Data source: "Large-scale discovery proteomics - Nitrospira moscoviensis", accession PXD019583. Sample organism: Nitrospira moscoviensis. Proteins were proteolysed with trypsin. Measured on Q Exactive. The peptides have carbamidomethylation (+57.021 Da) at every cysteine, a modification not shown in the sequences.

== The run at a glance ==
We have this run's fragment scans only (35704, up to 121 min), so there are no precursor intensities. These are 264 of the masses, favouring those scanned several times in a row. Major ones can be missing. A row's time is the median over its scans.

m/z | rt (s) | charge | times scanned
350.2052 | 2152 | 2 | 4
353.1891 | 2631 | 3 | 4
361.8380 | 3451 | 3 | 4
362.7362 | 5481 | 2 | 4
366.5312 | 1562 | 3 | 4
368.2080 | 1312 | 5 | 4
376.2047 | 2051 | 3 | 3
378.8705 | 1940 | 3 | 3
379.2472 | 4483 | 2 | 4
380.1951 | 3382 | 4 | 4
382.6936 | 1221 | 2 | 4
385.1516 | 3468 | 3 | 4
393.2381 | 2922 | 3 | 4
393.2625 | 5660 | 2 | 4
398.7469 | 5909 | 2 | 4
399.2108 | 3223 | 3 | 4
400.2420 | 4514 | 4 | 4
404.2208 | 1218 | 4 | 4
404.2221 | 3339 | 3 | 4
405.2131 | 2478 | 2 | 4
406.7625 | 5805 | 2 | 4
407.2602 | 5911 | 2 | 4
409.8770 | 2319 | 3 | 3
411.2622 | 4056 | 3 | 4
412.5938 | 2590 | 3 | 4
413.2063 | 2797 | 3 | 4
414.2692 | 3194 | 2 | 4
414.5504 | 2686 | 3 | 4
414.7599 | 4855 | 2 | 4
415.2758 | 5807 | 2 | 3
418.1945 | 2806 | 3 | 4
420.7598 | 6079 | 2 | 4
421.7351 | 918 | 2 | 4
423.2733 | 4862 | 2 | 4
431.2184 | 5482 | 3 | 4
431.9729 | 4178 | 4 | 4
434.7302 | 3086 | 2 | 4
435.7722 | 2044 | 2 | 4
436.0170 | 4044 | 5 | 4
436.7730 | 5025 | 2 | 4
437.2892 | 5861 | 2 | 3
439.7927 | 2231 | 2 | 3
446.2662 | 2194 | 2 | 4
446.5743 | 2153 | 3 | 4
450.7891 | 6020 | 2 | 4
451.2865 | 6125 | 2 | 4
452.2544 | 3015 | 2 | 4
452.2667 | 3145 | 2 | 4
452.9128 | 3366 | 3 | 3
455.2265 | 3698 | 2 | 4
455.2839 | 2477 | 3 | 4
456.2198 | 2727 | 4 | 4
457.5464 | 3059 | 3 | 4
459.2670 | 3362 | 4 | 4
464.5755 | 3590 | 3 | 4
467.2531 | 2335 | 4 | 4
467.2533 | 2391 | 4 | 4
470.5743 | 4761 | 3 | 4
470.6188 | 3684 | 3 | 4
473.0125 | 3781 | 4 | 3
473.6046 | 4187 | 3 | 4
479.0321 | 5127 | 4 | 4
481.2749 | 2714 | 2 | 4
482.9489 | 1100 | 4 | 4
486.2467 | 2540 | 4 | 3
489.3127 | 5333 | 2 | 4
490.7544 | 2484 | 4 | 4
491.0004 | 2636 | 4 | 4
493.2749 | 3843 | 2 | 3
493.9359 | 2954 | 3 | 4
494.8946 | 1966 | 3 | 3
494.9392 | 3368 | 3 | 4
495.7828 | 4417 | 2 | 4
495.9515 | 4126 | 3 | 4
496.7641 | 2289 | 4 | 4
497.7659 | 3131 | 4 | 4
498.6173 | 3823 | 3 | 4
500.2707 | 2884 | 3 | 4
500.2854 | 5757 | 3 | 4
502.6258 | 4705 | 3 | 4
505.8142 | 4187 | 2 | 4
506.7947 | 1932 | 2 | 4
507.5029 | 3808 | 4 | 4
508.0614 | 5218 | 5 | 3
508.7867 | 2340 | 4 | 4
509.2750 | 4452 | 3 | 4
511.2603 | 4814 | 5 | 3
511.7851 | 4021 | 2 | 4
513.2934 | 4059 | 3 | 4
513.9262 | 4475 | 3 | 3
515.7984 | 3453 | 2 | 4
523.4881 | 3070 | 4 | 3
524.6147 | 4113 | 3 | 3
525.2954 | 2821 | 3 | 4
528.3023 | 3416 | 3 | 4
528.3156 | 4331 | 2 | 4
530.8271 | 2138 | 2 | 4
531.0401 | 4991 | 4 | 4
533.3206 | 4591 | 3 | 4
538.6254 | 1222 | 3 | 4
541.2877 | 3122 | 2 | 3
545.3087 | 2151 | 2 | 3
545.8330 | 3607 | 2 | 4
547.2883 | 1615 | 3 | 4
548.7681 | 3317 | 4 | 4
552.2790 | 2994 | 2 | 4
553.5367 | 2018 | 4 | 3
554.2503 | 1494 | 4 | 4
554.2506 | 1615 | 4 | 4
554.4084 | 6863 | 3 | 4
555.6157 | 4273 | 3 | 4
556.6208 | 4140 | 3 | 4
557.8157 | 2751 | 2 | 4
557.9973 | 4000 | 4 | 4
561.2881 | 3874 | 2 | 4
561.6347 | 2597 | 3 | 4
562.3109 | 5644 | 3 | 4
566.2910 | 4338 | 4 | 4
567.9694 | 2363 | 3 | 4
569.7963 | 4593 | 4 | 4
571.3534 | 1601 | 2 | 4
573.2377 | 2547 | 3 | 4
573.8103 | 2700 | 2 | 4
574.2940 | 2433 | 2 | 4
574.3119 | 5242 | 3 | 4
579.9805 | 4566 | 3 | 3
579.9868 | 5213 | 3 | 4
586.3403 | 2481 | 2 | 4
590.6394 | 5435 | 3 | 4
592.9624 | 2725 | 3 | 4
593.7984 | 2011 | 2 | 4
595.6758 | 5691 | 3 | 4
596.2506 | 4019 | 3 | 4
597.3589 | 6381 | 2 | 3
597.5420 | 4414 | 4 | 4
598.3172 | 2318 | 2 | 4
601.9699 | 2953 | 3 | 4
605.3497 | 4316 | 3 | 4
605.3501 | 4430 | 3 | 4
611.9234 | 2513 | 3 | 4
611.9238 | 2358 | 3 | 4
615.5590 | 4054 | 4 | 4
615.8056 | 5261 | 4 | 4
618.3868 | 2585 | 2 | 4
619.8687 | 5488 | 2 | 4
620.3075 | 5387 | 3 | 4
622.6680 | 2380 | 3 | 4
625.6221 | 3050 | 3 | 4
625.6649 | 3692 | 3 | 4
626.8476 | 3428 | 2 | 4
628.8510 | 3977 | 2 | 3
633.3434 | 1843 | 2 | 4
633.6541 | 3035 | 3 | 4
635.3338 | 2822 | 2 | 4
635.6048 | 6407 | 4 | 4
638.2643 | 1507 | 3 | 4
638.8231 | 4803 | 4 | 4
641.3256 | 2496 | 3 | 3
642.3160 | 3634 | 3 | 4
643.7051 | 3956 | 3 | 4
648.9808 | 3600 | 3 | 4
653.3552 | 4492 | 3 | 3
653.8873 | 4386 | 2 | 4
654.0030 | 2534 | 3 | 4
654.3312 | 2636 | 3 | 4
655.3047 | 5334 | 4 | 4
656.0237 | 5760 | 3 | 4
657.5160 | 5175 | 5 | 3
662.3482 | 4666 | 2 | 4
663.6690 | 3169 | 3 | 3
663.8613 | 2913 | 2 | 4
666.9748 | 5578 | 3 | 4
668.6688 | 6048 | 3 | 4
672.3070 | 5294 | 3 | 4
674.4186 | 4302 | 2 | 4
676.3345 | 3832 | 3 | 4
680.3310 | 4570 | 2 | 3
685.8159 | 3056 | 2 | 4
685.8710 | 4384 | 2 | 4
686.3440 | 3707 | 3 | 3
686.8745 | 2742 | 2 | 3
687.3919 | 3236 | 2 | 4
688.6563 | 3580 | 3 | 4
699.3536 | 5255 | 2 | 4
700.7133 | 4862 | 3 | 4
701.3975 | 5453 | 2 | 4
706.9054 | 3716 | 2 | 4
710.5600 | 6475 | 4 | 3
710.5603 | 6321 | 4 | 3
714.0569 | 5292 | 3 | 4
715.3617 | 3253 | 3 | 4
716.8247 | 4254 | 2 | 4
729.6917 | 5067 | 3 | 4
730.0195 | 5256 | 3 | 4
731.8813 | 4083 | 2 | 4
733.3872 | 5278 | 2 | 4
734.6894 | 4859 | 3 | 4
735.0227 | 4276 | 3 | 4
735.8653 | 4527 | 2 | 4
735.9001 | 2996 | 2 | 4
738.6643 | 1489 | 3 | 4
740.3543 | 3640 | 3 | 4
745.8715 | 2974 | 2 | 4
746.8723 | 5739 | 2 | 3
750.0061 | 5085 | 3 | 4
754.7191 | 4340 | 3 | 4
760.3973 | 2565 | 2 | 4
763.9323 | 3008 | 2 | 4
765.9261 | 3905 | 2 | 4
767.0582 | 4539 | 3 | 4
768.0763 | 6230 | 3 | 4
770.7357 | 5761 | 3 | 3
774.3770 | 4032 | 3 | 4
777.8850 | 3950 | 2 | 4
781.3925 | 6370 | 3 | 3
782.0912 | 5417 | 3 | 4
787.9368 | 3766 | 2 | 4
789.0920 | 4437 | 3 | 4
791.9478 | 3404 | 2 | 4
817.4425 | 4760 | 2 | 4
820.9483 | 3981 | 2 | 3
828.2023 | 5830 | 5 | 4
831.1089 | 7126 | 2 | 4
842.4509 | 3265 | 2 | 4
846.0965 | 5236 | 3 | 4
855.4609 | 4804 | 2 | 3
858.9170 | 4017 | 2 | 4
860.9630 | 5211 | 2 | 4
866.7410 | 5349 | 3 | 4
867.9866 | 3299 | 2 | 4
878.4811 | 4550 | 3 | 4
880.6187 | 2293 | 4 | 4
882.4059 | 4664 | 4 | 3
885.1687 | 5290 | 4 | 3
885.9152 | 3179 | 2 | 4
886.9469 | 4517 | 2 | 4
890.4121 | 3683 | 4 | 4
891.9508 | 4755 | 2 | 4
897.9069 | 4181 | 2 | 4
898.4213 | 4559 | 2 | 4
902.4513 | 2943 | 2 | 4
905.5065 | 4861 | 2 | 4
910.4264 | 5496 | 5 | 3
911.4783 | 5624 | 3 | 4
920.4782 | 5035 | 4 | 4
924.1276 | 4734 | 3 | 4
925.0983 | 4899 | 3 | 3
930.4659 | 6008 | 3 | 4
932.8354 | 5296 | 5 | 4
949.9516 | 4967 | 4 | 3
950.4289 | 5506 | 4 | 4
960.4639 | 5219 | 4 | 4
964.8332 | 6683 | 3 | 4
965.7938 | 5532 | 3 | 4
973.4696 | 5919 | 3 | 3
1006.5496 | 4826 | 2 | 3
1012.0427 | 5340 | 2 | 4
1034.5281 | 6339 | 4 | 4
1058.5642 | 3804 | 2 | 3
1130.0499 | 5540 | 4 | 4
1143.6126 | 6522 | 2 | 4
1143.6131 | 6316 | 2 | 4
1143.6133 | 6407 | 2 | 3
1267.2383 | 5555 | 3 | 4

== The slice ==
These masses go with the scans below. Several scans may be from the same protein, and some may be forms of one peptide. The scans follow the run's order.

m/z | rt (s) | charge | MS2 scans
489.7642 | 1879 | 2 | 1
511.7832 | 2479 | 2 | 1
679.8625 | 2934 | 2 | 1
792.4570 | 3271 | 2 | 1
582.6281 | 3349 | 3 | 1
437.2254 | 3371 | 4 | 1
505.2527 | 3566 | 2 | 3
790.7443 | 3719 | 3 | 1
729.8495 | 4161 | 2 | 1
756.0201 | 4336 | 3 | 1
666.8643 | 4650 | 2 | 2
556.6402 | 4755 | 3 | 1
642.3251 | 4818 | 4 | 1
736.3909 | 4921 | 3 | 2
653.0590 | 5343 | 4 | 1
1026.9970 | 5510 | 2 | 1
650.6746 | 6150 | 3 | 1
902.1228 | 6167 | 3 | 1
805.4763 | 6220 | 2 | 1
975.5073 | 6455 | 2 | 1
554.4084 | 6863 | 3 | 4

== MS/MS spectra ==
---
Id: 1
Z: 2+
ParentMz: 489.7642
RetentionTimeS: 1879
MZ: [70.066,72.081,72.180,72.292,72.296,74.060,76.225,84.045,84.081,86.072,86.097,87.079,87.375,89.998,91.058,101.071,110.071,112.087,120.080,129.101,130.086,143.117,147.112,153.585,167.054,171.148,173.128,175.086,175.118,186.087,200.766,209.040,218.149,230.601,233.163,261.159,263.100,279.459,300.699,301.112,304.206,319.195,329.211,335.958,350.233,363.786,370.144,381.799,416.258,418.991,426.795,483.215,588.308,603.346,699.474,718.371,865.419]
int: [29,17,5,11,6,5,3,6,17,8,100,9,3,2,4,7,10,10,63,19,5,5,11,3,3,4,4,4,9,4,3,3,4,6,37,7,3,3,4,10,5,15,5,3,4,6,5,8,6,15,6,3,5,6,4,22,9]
Fragment matches:
147.112: y1+
218.149: y2+
319.195: y3+
603.346: y6+
718.371: y7+
261.159: b2+
129.101: y1-H2O+
130.086: y1-NH3+
233.163: a2+
186.087: int(GQ)
263.100: int(FD)
301.112: int(DGQ)
72.081: V immonium
74.060: T immonium
84.045: Q-NH3 immonium
84.081: K-NH3 immonium
86.097: L/I immonium
101.071: Q immonium
120.080: F immonium
Ranked matches: {"LFDGQVTAK": "high"}

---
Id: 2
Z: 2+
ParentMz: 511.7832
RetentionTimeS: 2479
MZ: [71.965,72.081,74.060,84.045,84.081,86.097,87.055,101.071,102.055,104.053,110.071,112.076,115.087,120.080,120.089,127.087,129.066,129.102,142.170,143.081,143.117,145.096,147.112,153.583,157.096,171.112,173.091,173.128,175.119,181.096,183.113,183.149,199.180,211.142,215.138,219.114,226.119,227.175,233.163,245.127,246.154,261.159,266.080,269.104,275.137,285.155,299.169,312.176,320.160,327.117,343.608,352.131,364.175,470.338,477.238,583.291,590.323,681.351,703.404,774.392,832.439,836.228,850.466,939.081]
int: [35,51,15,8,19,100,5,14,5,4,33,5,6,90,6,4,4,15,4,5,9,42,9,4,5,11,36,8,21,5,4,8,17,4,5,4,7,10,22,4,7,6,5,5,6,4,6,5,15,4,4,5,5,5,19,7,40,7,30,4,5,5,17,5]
Fragment matches:
175.119: y1+
477.238: y4+
590.323: y5+
703.404: y6+
850.466: y7+
173.091: b2+
320.160: b3+
245.127: y2-NH3+
74.060: a1+
145.096: a2+
199.180: int(LI-CO)
227.175: int(LI)
233.163: int(FL-CO)
261.159: int(FL)
86.097: L/I immonium
87.055: N immonium
120.080: F immonium
Ranked matches: {"TAFLINTSR": "high"}

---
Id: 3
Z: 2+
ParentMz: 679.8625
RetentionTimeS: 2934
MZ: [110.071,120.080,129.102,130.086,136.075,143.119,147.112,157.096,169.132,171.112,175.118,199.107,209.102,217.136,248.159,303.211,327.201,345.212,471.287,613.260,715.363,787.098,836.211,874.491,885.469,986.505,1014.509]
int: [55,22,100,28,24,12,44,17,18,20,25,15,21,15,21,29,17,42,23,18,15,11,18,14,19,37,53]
Fragment matches:
147.112: y1+
248.159: y2+
345.212: y3+
715.363: b5+
885.469: b7+
1014.509: b8+
129.102: y1-H2O+
130.086: y1-NH3+
327.201: y3-H2O+
Ranked matches: {"RLWCVLGEPTK": "high"}

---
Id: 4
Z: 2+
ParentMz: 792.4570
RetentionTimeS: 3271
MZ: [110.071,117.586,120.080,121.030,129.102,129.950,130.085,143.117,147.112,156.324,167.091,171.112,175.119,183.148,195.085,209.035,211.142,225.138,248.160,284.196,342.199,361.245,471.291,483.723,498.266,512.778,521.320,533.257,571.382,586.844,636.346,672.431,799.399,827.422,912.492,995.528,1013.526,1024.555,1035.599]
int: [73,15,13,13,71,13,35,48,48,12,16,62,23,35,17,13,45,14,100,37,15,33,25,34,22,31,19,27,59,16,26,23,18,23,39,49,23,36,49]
Fragment matches:
147.112: y1+
248.160: y2+
361.245: y3+
571.382: y5+
672.431: y6+
1035.599: y9+
586.844: y10++
171.112: b2+
284.196: b3+
636.346: b7+
799.399: b8+
912.492: b9+
1013.526: b10+
129.102: y1-H2O+
130.085: y1-NH3+
995.528: b10-H2O+
498.266: b10-H2O++
143.117: a2+
167.091: int(GH-CO)
183.148: int(PL-CO)
195.085: int(GH)
211.142: int(PL)
110.071: H immonium
Ranked matches: {"AVIAGHSYITPLITK": "high"}

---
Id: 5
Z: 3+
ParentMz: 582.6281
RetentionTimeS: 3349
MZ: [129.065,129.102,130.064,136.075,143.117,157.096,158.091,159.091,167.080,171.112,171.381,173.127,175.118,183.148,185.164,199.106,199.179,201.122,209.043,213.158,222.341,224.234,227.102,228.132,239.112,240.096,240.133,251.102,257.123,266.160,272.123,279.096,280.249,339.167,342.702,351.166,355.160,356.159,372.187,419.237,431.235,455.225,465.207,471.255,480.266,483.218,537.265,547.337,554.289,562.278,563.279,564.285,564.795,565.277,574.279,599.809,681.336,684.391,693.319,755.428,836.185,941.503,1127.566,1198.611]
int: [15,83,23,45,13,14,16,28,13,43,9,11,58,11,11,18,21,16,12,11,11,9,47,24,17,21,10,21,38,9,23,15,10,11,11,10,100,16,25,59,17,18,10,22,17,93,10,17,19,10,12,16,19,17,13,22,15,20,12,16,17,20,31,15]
Fragment matches:
175.118: y1+
419.237: y3+
547.337: y4+
684.391: y5+
342.702: y5++
755.428: y6+
941.503: y7+
471.255: y7++
1127.566: y9+
564.285: y9++
1198.611: y10+
599.809: y10++
681.336: y11++
171.112: b2+
158.091: y1-NH3+
143.117: a2+
272.123: int(GVD)
136.075: Y immonium
159.091: W immonium
Ranked matches: {"IGVDYAGEWAHKPFR": "high"}

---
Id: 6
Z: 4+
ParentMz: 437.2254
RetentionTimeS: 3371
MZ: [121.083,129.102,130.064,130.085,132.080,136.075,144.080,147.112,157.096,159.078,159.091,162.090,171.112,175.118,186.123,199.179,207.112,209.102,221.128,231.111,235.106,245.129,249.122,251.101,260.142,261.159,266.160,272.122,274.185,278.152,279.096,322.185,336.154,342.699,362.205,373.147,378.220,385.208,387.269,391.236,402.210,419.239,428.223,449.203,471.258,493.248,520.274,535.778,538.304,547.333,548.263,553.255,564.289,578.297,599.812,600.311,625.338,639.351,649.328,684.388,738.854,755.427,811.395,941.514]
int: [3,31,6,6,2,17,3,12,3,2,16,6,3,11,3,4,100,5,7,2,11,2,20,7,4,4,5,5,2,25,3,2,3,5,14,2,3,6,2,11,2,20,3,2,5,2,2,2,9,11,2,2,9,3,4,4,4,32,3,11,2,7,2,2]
Same neutral mass as scan 5, at another charge and at about the same time. Recurring here: scan 5's y4+, y5+, y5++, y6+, y7+, y7++, y9++ and y10++.
Fragment matches:
175.118: y1+
322.185: y2+
419.239: y3+
547.333: y4+
684.388: y5+
342.699: y5++
755.427: y6+
378.220: y6++
941.514: y7+
471.258: y7++
535.778: y8++
564.289: y9++
599.812: y10++
738.854: y12++
171.112: b2+
385.208: b4+
548.263: b5+
402.210: y3-NH3+
520.274: a5+
272.122: int(GVD)
373.147: int(GEW)
449.203: int(VDYA)
136.075: Y immonium
159.091: W immonium
600.311: y10++ isotope
Ranked matches: {"IGVDYAGEWAHKPFR": "fairly high"}
Probably co-isolated: SFTFIMK, 2+, precursor 437.23. Ions: y1+ 147.112, b2+ 235.106, y2+ 278.152, b3+ 336.154, y3+ 391.236, y4+ 538.304, y5+ 639.351

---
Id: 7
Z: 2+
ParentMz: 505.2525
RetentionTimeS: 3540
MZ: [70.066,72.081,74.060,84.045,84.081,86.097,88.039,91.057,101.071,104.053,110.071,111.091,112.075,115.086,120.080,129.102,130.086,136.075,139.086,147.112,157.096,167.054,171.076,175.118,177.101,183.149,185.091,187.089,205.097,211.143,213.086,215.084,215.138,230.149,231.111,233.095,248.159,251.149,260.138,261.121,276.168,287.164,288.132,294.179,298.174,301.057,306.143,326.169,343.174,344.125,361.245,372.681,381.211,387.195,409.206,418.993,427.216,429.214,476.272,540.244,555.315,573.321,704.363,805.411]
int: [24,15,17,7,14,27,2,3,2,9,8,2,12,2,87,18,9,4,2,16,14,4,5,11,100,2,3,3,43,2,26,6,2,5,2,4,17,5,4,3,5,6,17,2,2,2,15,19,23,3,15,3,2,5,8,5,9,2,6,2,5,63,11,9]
Fragment matches:
147.112: y1+
248.159: y2+
361.245: y3+
476.272: y4+
573.321: y5+
287.164: y5++
704.363: y6+
805.411: y7+
205.097: b2+
306.143: b3+
129.102: y1-H2O+
130.086: y1-NH3+
230.149: y2-H2O+
555.315: y5-H2O+
187.089: b2-H2O+
288.132: b3-H2O+
177.101: a2+
185.091: int(PD-CO)
213.086: int(PD)
215.084: int(TM-H2O)
215.138: int(LT)
233.095: int(TM)
326.169: int(PDL)
344.125: int(MPD)
427.216: int(PDLT)
70.066: P immonium
74.060: T immonium
84.081: K-NH3 immonium
86.097: L/I immonium
88.039: D immonium
104.053: M immonium
120.080: F immonium
Ranked matches: {"GFTMPDLTK": "high"}

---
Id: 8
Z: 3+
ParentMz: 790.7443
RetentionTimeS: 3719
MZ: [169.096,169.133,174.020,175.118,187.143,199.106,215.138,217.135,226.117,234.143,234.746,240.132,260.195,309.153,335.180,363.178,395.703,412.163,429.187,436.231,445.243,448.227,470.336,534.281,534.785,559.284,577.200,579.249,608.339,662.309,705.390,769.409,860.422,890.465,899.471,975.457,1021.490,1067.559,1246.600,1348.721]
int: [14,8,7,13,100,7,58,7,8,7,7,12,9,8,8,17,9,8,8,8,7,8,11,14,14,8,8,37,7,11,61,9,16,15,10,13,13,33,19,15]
Fragment matches:
260.195: y2+
608.339: y5+
705.390: y6+
899.471: y8+
1067.559: y10+
534.281: y10++
1348.721: y13+
215.138: b2+
769.409: b7+
1021.490: b9+
187.143: a2+
169.096: int(PA)
199.106: int(PT)
226.117: int(PAG)
363.178: int(PAGH)
559.284: int(PFSNI)
579.249: int(PTQHD)
534.785: y10++ isotope
Ranked matches: {"TLIDPTQHDPALPAGHPFSNIK isolated at M+1": "fairly high"}

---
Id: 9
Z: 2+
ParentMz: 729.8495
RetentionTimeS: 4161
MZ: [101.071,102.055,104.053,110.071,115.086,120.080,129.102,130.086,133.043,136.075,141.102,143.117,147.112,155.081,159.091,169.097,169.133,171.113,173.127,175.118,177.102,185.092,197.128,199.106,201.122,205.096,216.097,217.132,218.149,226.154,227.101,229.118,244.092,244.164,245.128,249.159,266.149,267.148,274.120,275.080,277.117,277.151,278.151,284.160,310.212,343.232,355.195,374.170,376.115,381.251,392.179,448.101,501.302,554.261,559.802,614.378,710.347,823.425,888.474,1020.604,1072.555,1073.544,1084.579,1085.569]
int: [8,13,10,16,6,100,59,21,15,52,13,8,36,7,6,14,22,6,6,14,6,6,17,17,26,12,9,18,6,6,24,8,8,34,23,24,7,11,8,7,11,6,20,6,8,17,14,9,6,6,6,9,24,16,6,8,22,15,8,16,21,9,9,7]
Fragment matches:
147.112: y1+
278.151: y2+
554.261: y4+
710.347: y6+
823.425: y7+
205.096: b2+
129.102: y1-H2O+
130.086: y1-NH3+
274.120: b3-H2O+
177.102: a2+
102.055: E immonium
104.053: M immonium
120.080: F immonium
Ranked matches: {"FGSTNEIGVFEMK": "high"}

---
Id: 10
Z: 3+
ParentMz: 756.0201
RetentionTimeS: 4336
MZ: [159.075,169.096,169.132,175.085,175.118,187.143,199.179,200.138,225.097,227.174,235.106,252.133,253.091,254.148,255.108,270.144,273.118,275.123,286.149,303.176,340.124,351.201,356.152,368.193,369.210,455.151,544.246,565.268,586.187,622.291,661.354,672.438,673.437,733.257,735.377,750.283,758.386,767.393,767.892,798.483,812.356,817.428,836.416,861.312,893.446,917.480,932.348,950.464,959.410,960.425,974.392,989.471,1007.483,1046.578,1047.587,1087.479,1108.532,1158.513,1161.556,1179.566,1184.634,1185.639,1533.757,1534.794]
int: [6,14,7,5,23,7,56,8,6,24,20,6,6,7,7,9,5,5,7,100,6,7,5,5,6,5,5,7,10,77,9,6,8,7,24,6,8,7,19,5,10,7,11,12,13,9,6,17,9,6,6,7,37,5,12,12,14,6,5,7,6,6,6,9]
Fragment matches:
175.118: y1+
303.176: y2+
565.268: y4+
622.291: y5+
735.377: y6+
368.193: y6++
836.416: y7+
893.446: y8+
950.464: y9+
1007.483: y10+
1108.532: y11+
1179.566: y12+
227.174: b2+
812.356: b7+
959.410: b8+
1087.479: b9+
544.246: b9++
1158.513: b10+
286.149: y2-NH3+
989.471: y10-H2O+
1161.556: y12-H2O+
199.179: a2+
159.075: int(TG)
225.097: int(SH)
253.091: int(HD)
273.118: int(TGGG)
340.124: int(DSH)
455.151: int(DSHD)
Ranked matches: {"LLMDSHDFQATGGGTIGFDQR": "high"}

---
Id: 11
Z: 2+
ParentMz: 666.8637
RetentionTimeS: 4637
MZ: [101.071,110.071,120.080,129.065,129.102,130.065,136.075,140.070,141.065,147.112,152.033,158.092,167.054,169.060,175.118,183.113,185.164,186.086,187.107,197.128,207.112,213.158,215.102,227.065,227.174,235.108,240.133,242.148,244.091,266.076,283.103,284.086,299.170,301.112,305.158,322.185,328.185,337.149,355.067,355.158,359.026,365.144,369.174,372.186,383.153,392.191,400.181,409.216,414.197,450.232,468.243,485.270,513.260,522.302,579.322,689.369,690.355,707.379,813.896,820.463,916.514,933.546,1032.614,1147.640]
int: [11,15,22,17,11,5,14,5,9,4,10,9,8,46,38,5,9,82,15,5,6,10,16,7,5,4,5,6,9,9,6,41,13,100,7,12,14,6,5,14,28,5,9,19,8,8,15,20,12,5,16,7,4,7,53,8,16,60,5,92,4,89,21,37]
Fragment matches:
175.118: y1+
322.185: y2+
409.216: y3+
522.302: y4+
579.322: y5+
707.379: y6+
820.463: y7+
933.546: y8+
1032.614: y9+
1147.640: y10+
186.086: b2+
301.112: b3+
400.181: b4+
513.260: b5+
305.158: y2-NH3+
392.191: y3-NH3+
689.369: y6-H2O+
690.355: y6-NH3+
916.514: y8-NH3+
169.060: b2-NH3+
283.103: b3-H2O+
284.086: b3-NH3+
383.153: b4-NH3+
158.092: a2+
372.186: a4+
485.270: a5+
185.164: int(VL-CO)
187.107: int(DV-CO)
207.112: int(SF-CO)
213.158: int(VL)
215.102: int(DV)
227.174: int(LL)
235.108: int(SF)
242.148: int(LQ)
244.091: int(QD)
299.170: int(LQG)
328.185: int(DVL)
101.071: Q immonium
120.080: F immonium
Ranked matches: {"GQDVLLQGLSFR": "high"}

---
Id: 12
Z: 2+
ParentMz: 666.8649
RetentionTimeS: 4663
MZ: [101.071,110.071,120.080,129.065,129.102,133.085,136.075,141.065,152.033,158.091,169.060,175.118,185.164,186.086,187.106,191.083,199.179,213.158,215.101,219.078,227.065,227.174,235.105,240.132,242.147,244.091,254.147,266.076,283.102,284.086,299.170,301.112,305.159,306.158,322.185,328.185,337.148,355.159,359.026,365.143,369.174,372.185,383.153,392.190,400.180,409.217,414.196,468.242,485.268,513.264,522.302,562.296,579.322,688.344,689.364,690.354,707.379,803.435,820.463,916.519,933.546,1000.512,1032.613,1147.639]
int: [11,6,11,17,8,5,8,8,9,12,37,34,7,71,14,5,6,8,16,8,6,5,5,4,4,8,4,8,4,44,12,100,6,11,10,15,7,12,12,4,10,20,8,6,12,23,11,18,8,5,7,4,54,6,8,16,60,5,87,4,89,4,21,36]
The same precursor as scan 11 and at about the same time. Shared peaks include scan 11's y3+, y4+, y5+, y6+, y7+, y8+, y9+ and y10+.
Fragment matches:
175.118: y1+
322.185: y2+
409.217: y3+
522.302: y4+
579.322: y5+
707.379: y6+
820.463: y7+
933.546: y8+
1032.613: y9+
1147.639: y10+
186.086: b2+
301.112: b3+
400.180: b4+
513.264: b5+
305.159: y2-NH3+
392.190: y3-NH3+
562.296: y5-NH3+
689.364: y6-H2O+
690.354: y6-NH3+
803.435: y7-NH3+
916.519: y8-NH3+
169.060: b2-NH3+
283.102: b3-H2O+
284.086: b3-NH3+
383.153: b4-NH3+
158.091: a2+
372.185: a4+
485.268: a5+
185.164: int(VL-CO)
187.106: int(DV-CO)
199.179: int(LL-CO)
213.158: int(VL)
215.101: int(DV)
227.174: int(LL)
235.105: int(SF)
242.147: int(LQ)
244.091: int(QD)
299.170: int(LQG)
328.185: int(DVL)
101.071: Q immonium
120.080: F immonium
Ranked matches: {"GQDVLLQGLSFR": "high"}

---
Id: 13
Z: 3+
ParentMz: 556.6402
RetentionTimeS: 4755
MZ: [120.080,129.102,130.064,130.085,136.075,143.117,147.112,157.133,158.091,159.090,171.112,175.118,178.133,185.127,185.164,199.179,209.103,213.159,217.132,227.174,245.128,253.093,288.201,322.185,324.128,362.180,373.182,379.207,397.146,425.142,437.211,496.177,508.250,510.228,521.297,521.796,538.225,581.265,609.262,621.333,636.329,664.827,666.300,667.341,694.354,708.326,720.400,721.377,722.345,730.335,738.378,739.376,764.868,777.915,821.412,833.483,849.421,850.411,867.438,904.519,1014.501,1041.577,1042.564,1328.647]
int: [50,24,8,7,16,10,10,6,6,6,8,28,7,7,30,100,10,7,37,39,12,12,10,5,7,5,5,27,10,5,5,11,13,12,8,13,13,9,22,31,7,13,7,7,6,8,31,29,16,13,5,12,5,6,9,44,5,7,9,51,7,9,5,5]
Fragment matches:
175.118: y1+
322.185: y2+
379.207: y3+
508.250: y4+
621.333: y5+
720.400: y6+
833.483: y7+
904.519: y8+
1041.577: y9+
521.297: y9++
1328.647: y12+
664.827: y12++
721.377: y13++
777.915: y14++
227.174: b2+
158.091: y1-NH3+
362.180: y3-NH3+
199.179: a2+
143.117: int(LG-CO)
157.133: int(AL-CO)
171.112: int(LG)
185.127: int(AL)
185.164: int(LV-CO)
209.103: int(HA)
213.159: int(LV)
253.093: int(DH)
324.128: int(DHA)
425.142: int(GDDH)
437.211: int(DHAL)
120.080: F immonium
Ranked matches: {"ILLGDDHALVLEGFR": "high"}

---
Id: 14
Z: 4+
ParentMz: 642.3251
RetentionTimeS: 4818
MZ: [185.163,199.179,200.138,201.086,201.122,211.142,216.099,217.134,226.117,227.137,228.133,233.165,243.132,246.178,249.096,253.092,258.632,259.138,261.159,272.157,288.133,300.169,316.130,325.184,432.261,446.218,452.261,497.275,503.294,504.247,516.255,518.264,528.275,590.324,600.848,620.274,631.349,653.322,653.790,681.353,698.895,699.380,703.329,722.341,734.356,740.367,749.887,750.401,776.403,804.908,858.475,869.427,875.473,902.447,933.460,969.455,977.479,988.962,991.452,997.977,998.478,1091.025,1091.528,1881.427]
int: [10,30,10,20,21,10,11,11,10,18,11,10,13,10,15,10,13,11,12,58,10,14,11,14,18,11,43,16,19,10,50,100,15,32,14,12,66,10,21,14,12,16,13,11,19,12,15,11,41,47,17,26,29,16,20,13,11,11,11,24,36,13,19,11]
Fragment matches:
432.261: y4+
503.294: y5+
590.324: y6+
776.403: y7+
875.473: y8+
804.908: y14++
869.427: y15++
933.460: y16++
997.977: y17++
1091.025: y18++
272.157: b3+
734.356: int(PDRIHD)
998.478: y17++ isotope
1091.528: y18++ isotope
Ranked matches: {"TGLIWEQEPDRIHDVWSASVAR isolated at M+1": "high"}

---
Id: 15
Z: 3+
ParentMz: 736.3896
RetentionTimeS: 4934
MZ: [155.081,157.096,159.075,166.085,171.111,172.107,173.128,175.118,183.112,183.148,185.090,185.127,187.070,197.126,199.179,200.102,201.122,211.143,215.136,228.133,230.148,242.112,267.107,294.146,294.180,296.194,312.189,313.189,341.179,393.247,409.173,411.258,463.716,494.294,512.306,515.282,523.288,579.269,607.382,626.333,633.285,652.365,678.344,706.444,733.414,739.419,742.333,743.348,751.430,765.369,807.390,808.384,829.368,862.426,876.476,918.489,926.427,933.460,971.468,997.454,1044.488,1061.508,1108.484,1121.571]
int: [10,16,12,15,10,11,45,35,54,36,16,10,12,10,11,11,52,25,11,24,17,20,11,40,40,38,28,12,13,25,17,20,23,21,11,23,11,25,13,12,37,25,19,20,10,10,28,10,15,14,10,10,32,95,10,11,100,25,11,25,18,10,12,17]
Fragment matches:
294.146: y2+
409.173: y3+
579.269: y5+
742.333: y6+
829.368: y7+
926.427: y8+
463.716: y8++
997.454: y9+
201.122: b2+
411.258: b4+
230.148: y2-CH4SO+
515.282: y5-CH4SO+
678.344: y6-CH4SO+
765.369: y7-CH4SO+
862.426: y8-CH4SO+
933.460: y9-CH4SO+
1108.484: y10-NH3+
183.112: b2-H2O+
296.194: b3-H2O+
393.247: b4-H2O+
607.382: b6-H2O+
706.444: b7-H2O+
173.128: a2+
157.096: int(PS-CO)
159.075: int(TG)
171.111: int(GL)
172.107: int(QA-CO)
183.148: int(LP-CO)
185.090: int(PS)
197.126: int(TL-H2O)
200.102: int(QA)
211.143: int(LP)
215.136: int(TL)
228.133: int(VQ)
294.180: int(TLP-H2O)
312.189: int(TLP)
512.306: int(PLTVT)
633.285: int(PSYGLD)
Ranked matches: {"VTLPLTVTGTVQAPSYGLDM[Oxidation]K": "fairly high"}

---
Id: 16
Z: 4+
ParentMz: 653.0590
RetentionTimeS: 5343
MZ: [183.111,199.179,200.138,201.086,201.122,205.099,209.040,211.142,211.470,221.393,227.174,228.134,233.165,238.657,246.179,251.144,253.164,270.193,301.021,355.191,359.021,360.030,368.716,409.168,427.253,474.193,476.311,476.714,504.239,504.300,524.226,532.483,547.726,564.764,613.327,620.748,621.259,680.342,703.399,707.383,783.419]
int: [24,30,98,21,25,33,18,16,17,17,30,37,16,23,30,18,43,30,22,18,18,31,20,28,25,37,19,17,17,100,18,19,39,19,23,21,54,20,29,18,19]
Fragment matches: nothing assigned
Ranked matches: unknown

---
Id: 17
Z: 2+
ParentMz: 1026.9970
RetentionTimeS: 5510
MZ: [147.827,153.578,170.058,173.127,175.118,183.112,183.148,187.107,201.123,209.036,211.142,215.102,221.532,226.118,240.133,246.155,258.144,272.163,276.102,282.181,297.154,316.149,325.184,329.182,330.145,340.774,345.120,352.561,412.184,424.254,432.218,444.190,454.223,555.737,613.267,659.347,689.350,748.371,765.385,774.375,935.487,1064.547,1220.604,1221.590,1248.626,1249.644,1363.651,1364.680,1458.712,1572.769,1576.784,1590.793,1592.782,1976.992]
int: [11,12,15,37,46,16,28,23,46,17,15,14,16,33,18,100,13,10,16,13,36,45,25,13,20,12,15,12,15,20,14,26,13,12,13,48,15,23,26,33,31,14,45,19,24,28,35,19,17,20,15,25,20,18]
Fragment matches:
175.118: y1+
246.155: y2+
432.218: y4+
765.385: y7+
935.487: y9+
1248.626: y12+
1363.651: y13+
201.123: b2+
316.149: b3+
183.112: b2-H2O+
454.223: b5-H2O+
173.127: a2+
240.133: int(SVA-H2O)
258.144: int(SVA)
Ranked matches: {"SLDVGAFDGQQGLFSVADAR": "fairly high"}

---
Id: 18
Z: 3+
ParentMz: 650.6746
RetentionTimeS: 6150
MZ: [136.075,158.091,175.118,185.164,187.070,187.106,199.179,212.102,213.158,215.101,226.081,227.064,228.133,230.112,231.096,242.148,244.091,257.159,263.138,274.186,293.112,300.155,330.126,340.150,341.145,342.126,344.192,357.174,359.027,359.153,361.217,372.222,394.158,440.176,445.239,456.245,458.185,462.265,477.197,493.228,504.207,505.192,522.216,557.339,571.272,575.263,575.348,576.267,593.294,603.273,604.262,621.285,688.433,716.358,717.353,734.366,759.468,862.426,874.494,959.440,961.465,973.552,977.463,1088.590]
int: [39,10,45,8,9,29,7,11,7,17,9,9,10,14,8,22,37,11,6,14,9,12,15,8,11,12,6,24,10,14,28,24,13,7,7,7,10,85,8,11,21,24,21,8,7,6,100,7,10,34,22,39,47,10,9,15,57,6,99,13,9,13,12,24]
Fragment matches:
175.118: y1+
274.186: y2+
361.217: y3+
462.265: y4+
575.348: y5+
688.433: y6+
759.468: y7+
874.494: y8+
1088.590: y10+
230.112: b2+
359.153: b3+
522.216: b4+
621.285: b5+
734.366: b6+
862.426: b7+
158.091: y1-NH3+
257.159: y2-NH3+
344.192: y3-NH3+
445.239: y4-NH3+
557.339: y5-H2O+
212.102: b2-H2O+
341.145: b3-H2O+
342.126: b3-NH3+
504.207: b4-H2O+
505.192: b4-NH3+
603.273: b5-H2O+
604.262: b5-NH3+
716.358: b6-H2O+
959.440: b8-H2O+
593.294: a5+
185.164: int(VL-CO)
187.070: int(DA)
187.106: int(SV)
213.158: int(VL)
215.101: int(DV)
231.096: int(TE)
242.148: int(LQ)
244.091: int(QD)
263.138: int(YV)
293.112: int(EY)
300.155: int(DAL)
330.126: int(DVD)
357.174: int(LQD)
394.158: int(TEY)
456.245: int(VLQD)
458.185: int(QDVD)
493.228: int(TEYV)
136.075: Y immonium
Ranked matches: {"QTEYVLQDVDALLTSVR": "high"}

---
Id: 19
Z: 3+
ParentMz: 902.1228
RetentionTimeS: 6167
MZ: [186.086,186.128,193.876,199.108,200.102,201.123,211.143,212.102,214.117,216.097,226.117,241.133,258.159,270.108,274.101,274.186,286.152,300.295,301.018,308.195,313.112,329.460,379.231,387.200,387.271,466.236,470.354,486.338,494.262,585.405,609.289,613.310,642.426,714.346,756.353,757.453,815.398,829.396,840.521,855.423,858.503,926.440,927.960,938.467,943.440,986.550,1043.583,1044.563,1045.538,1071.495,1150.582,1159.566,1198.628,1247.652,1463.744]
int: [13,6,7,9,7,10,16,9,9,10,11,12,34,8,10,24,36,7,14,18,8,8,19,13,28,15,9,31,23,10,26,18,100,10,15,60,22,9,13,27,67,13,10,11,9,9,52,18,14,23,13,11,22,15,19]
Fragment matches:
274.186: y2+
387.271: y3+
486.338: y4+
585.405: y5+
642.426: y6+
757.453: y7+
379.231: y7++
858.503: y8+
986.550: y9+
1043.583: y10+
1247.652: y12+
1463.744: y14+
1159.566: y22++
286.152: b2+
387.200: b3+
1150.582: y22-H2O++
466.236: b4-H2O+
258.159: a2+
186.086: int(GQ)
199.108: int(TP)
201.123: int(VT)
211.143: int(PL)
274.101: int(TDG)
308.195: int(PPL)
609.289: int(PPLADD)
Ranked matches: {"WVTPPLADDFVTDGFGQTN[Deamidated]GVVIVR": "high"}

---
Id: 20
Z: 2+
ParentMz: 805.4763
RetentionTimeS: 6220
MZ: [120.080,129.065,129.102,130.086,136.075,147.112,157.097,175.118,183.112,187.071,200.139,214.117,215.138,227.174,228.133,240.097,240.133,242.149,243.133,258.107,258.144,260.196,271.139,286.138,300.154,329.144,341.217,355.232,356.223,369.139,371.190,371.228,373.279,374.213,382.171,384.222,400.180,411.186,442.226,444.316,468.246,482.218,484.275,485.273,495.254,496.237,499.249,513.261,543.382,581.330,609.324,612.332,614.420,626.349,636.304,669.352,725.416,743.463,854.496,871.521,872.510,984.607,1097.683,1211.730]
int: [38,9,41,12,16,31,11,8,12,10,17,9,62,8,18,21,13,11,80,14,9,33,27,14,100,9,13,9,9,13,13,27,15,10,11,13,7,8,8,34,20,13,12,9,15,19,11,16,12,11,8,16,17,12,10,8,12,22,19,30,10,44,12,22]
Fragment matches:
147.112: y1+
260.196: y2+
373.279: y3+
444.316: y4+
543.382: y5+
614.420: y6+
743.463: y7+
871.521: y8+
984.607: y9+
1097.683: y10+
1211.730: y11+
243.133: b2+
300.154: b3+
513.261: b5+
626.349: b6+
129.102: y1-H2O+
130.086: y1-NH3+
854.496: y8-NH3+
495.254: b5-H2O+
496.237: b5-NH3+
609.324: b6-NH3+
215.138: a2+
485.273: a5+
157.097: int(GV)
187.071: int(EG)
200.139: int(NL-CO)
214.117: int(VN)
227.174: int(LL)
228.133: int(NL)
240.097: int(QE-H2O)
242.149: int(LQ)
258.107: int(QE)
271.139: int(GVN)
286.138: int(EGV)
329.144: int(QEA)
341.217: int(NLL)
355.232: int(LLQ)
371.190: int(LQE)
384.222: int(GVNL)
400.180: int(EGVN)
442.226: int(LQEA)
484.275: int(LLQE)
Ranked matches: {"IEGVNLLQEAVAILK": "high"}

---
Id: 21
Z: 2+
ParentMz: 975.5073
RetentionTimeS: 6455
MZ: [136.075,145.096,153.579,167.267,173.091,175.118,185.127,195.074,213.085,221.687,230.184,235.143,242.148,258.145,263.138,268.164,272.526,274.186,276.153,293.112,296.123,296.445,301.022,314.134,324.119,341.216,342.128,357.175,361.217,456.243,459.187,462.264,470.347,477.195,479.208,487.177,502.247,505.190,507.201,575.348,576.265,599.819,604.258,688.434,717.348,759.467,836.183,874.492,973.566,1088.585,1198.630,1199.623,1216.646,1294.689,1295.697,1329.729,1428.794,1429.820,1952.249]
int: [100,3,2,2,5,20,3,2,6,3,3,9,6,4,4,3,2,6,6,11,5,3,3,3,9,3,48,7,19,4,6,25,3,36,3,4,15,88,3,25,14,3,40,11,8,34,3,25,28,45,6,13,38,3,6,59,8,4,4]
Same neutral mass as scan 18, at another charge, but 5 min later. Recurring here: that scan's y2+, y3+, y4+, y5+, y6+, y7+, y8+ and y10+.
Fragment matches:
175.118: y1+
274.186: y2+
361.217: y3+
462.264: y4+
575.348: y5+
688.434: y6+
759.467: y7+
874.492: y8+
973.566: y9+
1088.585: y10+
1216.646: y11+
1329.729: y12+
1428.794: y13+
1198.630: y11-H2O+
1199.623: y11-NH3+
599.819: y11-H2O++
213.085: b2-NH3+
342.128: b3-NH3+
505.190: b4-NH3+
604.258: b5-NH3+
717.348: b6-NH3+
185.127: int(AL)
235.143: int(YV-CO)
242.148: int(LQ)
263.138: int(YV)
293.112: int(EY)
341.216: int(VLQ)
357.175: int(LQD)
456.243: int(VLQD)
136.075: Y immonium
Ranked matches: {"QTEYVLQDVDALLTSVR": "high"}

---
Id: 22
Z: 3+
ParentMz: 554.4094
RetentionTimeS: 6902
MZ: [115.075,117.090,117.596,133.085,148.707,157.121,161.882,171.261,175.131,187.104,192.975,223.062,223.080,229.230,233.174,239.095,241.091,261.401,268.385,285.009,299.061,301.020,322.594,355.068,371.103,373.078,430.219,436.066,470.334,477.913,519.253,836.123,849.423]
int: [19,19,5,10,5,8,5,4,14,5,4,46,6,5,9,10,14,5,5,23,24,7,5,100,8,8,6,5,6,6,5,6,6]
Fragment matches: nothing assigned
Ranked matches: unknown

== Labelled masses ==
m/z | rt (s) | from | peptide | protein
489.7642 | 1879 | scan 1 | LFDGQVTAK | AsmA domain-containing protein (A0A0K2G6P0)
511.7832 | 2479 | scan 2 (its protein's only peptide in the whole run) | TAFLINTSR | tiaE (rests on one peptide)
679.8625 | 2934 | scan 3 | RLWCVLGEPTK | Lcl C-terminal domain-containing protein (A0A0K2GJE1)
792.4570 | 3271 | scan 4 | AVIAGHSYITPLITK | Response regulator, LuxR family (A0A0K2GHK1)
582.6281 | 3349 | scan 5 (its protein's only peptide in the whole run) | IGVDYAGEWAHKPFR | Putative 3-methyladenine DNA glycosylase (A0A0K2G7S1) (rests on one peptide)
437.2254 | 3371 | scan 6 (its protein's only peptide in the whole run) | IGVDYAGEWAHKPFR | Putative 3-methyladenine DNA glycosylase (A0A0K2G7S1) (rests on one peptide)
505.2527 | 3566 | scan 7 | GFTMPDLTK | AsmA domain-containing protein (A0A0K2G6P0)
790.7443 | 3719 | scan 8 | TLIDPTQHDPALPAGHPFSNIK isolated at M+1 | Lcl C-terminal domain-containing protein (A0A0K2GJE1)
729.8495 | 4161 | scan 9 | FGSTNEIGVFEMK | radA
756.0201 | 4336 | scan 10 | LLMDSHDFQATGGGTIGFDQR | AsmA domain-containing protein (A0A0K2G6P0)
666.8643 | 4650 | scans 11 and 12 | GQDVLLQGLSFR | AsmA domain-containing protein (A0A0K2G6P0)
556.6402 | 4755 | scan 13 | ILLGDDHALVLEGFR | Response regulator, LuxR family (A0A0K2GHK1)
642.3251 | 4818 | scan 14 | TGLIWEQEPDRIHDVWSASVAR isolated at M+1 | Lcl C-terminal domain-containing protein (A0A0K2GJE1)
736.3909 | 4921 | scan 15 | VTLPLTVTGTVQAPSYGLDM[Oxidation]K | AsmA domain-containing protein (A0A0K2G6P0)
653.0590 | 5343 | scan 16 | no label | -
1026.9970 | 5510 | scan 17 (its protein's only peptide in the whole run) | SLDVGAFDGQQGLFSVADAR | Aminoglycoside phosphotransferase domain-containing protein (A0A0K2GHY0) (rests on one peptide)
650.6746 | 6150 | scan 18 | QTEYVLQDVDALLTSVR | AsmA domain-containing protein (A0A0K2G6P0)
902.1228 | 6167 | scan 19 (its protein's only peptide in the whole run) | WVTPPLADDFVTDGFGQTN[Deamidated]GVVIVR | Putative Glycosyl hydrolase, family 13 (A0A0K2G9C5) (rests on one peptide)
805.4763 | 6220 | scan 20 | IEGVNLLQEAVAILK | AsmA domain-containing protein (A0A0K2G6P0)
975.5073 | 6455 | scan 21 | QTEYVLQDVDALLTSVR | AsmA domain-containing protein (A0A0K2G6P0)
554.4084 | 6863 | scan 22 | no label | -

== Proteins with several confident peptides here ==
- Scans 1, 7, 10, 11, 12, 15, 18, 20 and 21: 7 peptides of AsmA domain-containing protein (NITMOv2_0201, A0A0K2G6P0). These scans cover residues 177-193, 290-310, 361-369, 384-398, 431-451 and 484-504 of its 549 residues.
- Scans 3, 8 and 14: 3 peptides of Lcl C-terminal domain-containing protein (NITMOv2_4597, A0A0K2GJE1). These scans cover residues 48-69, 91-112 and 149-159 of its 159 residues.
- Scans 4 and 13: 2 peptides of Response regulator, LuxR family (NITMOv2_4017, A0A0K2GHK1). These scans cover residues 6-20 and 117-131 of its 214 residues.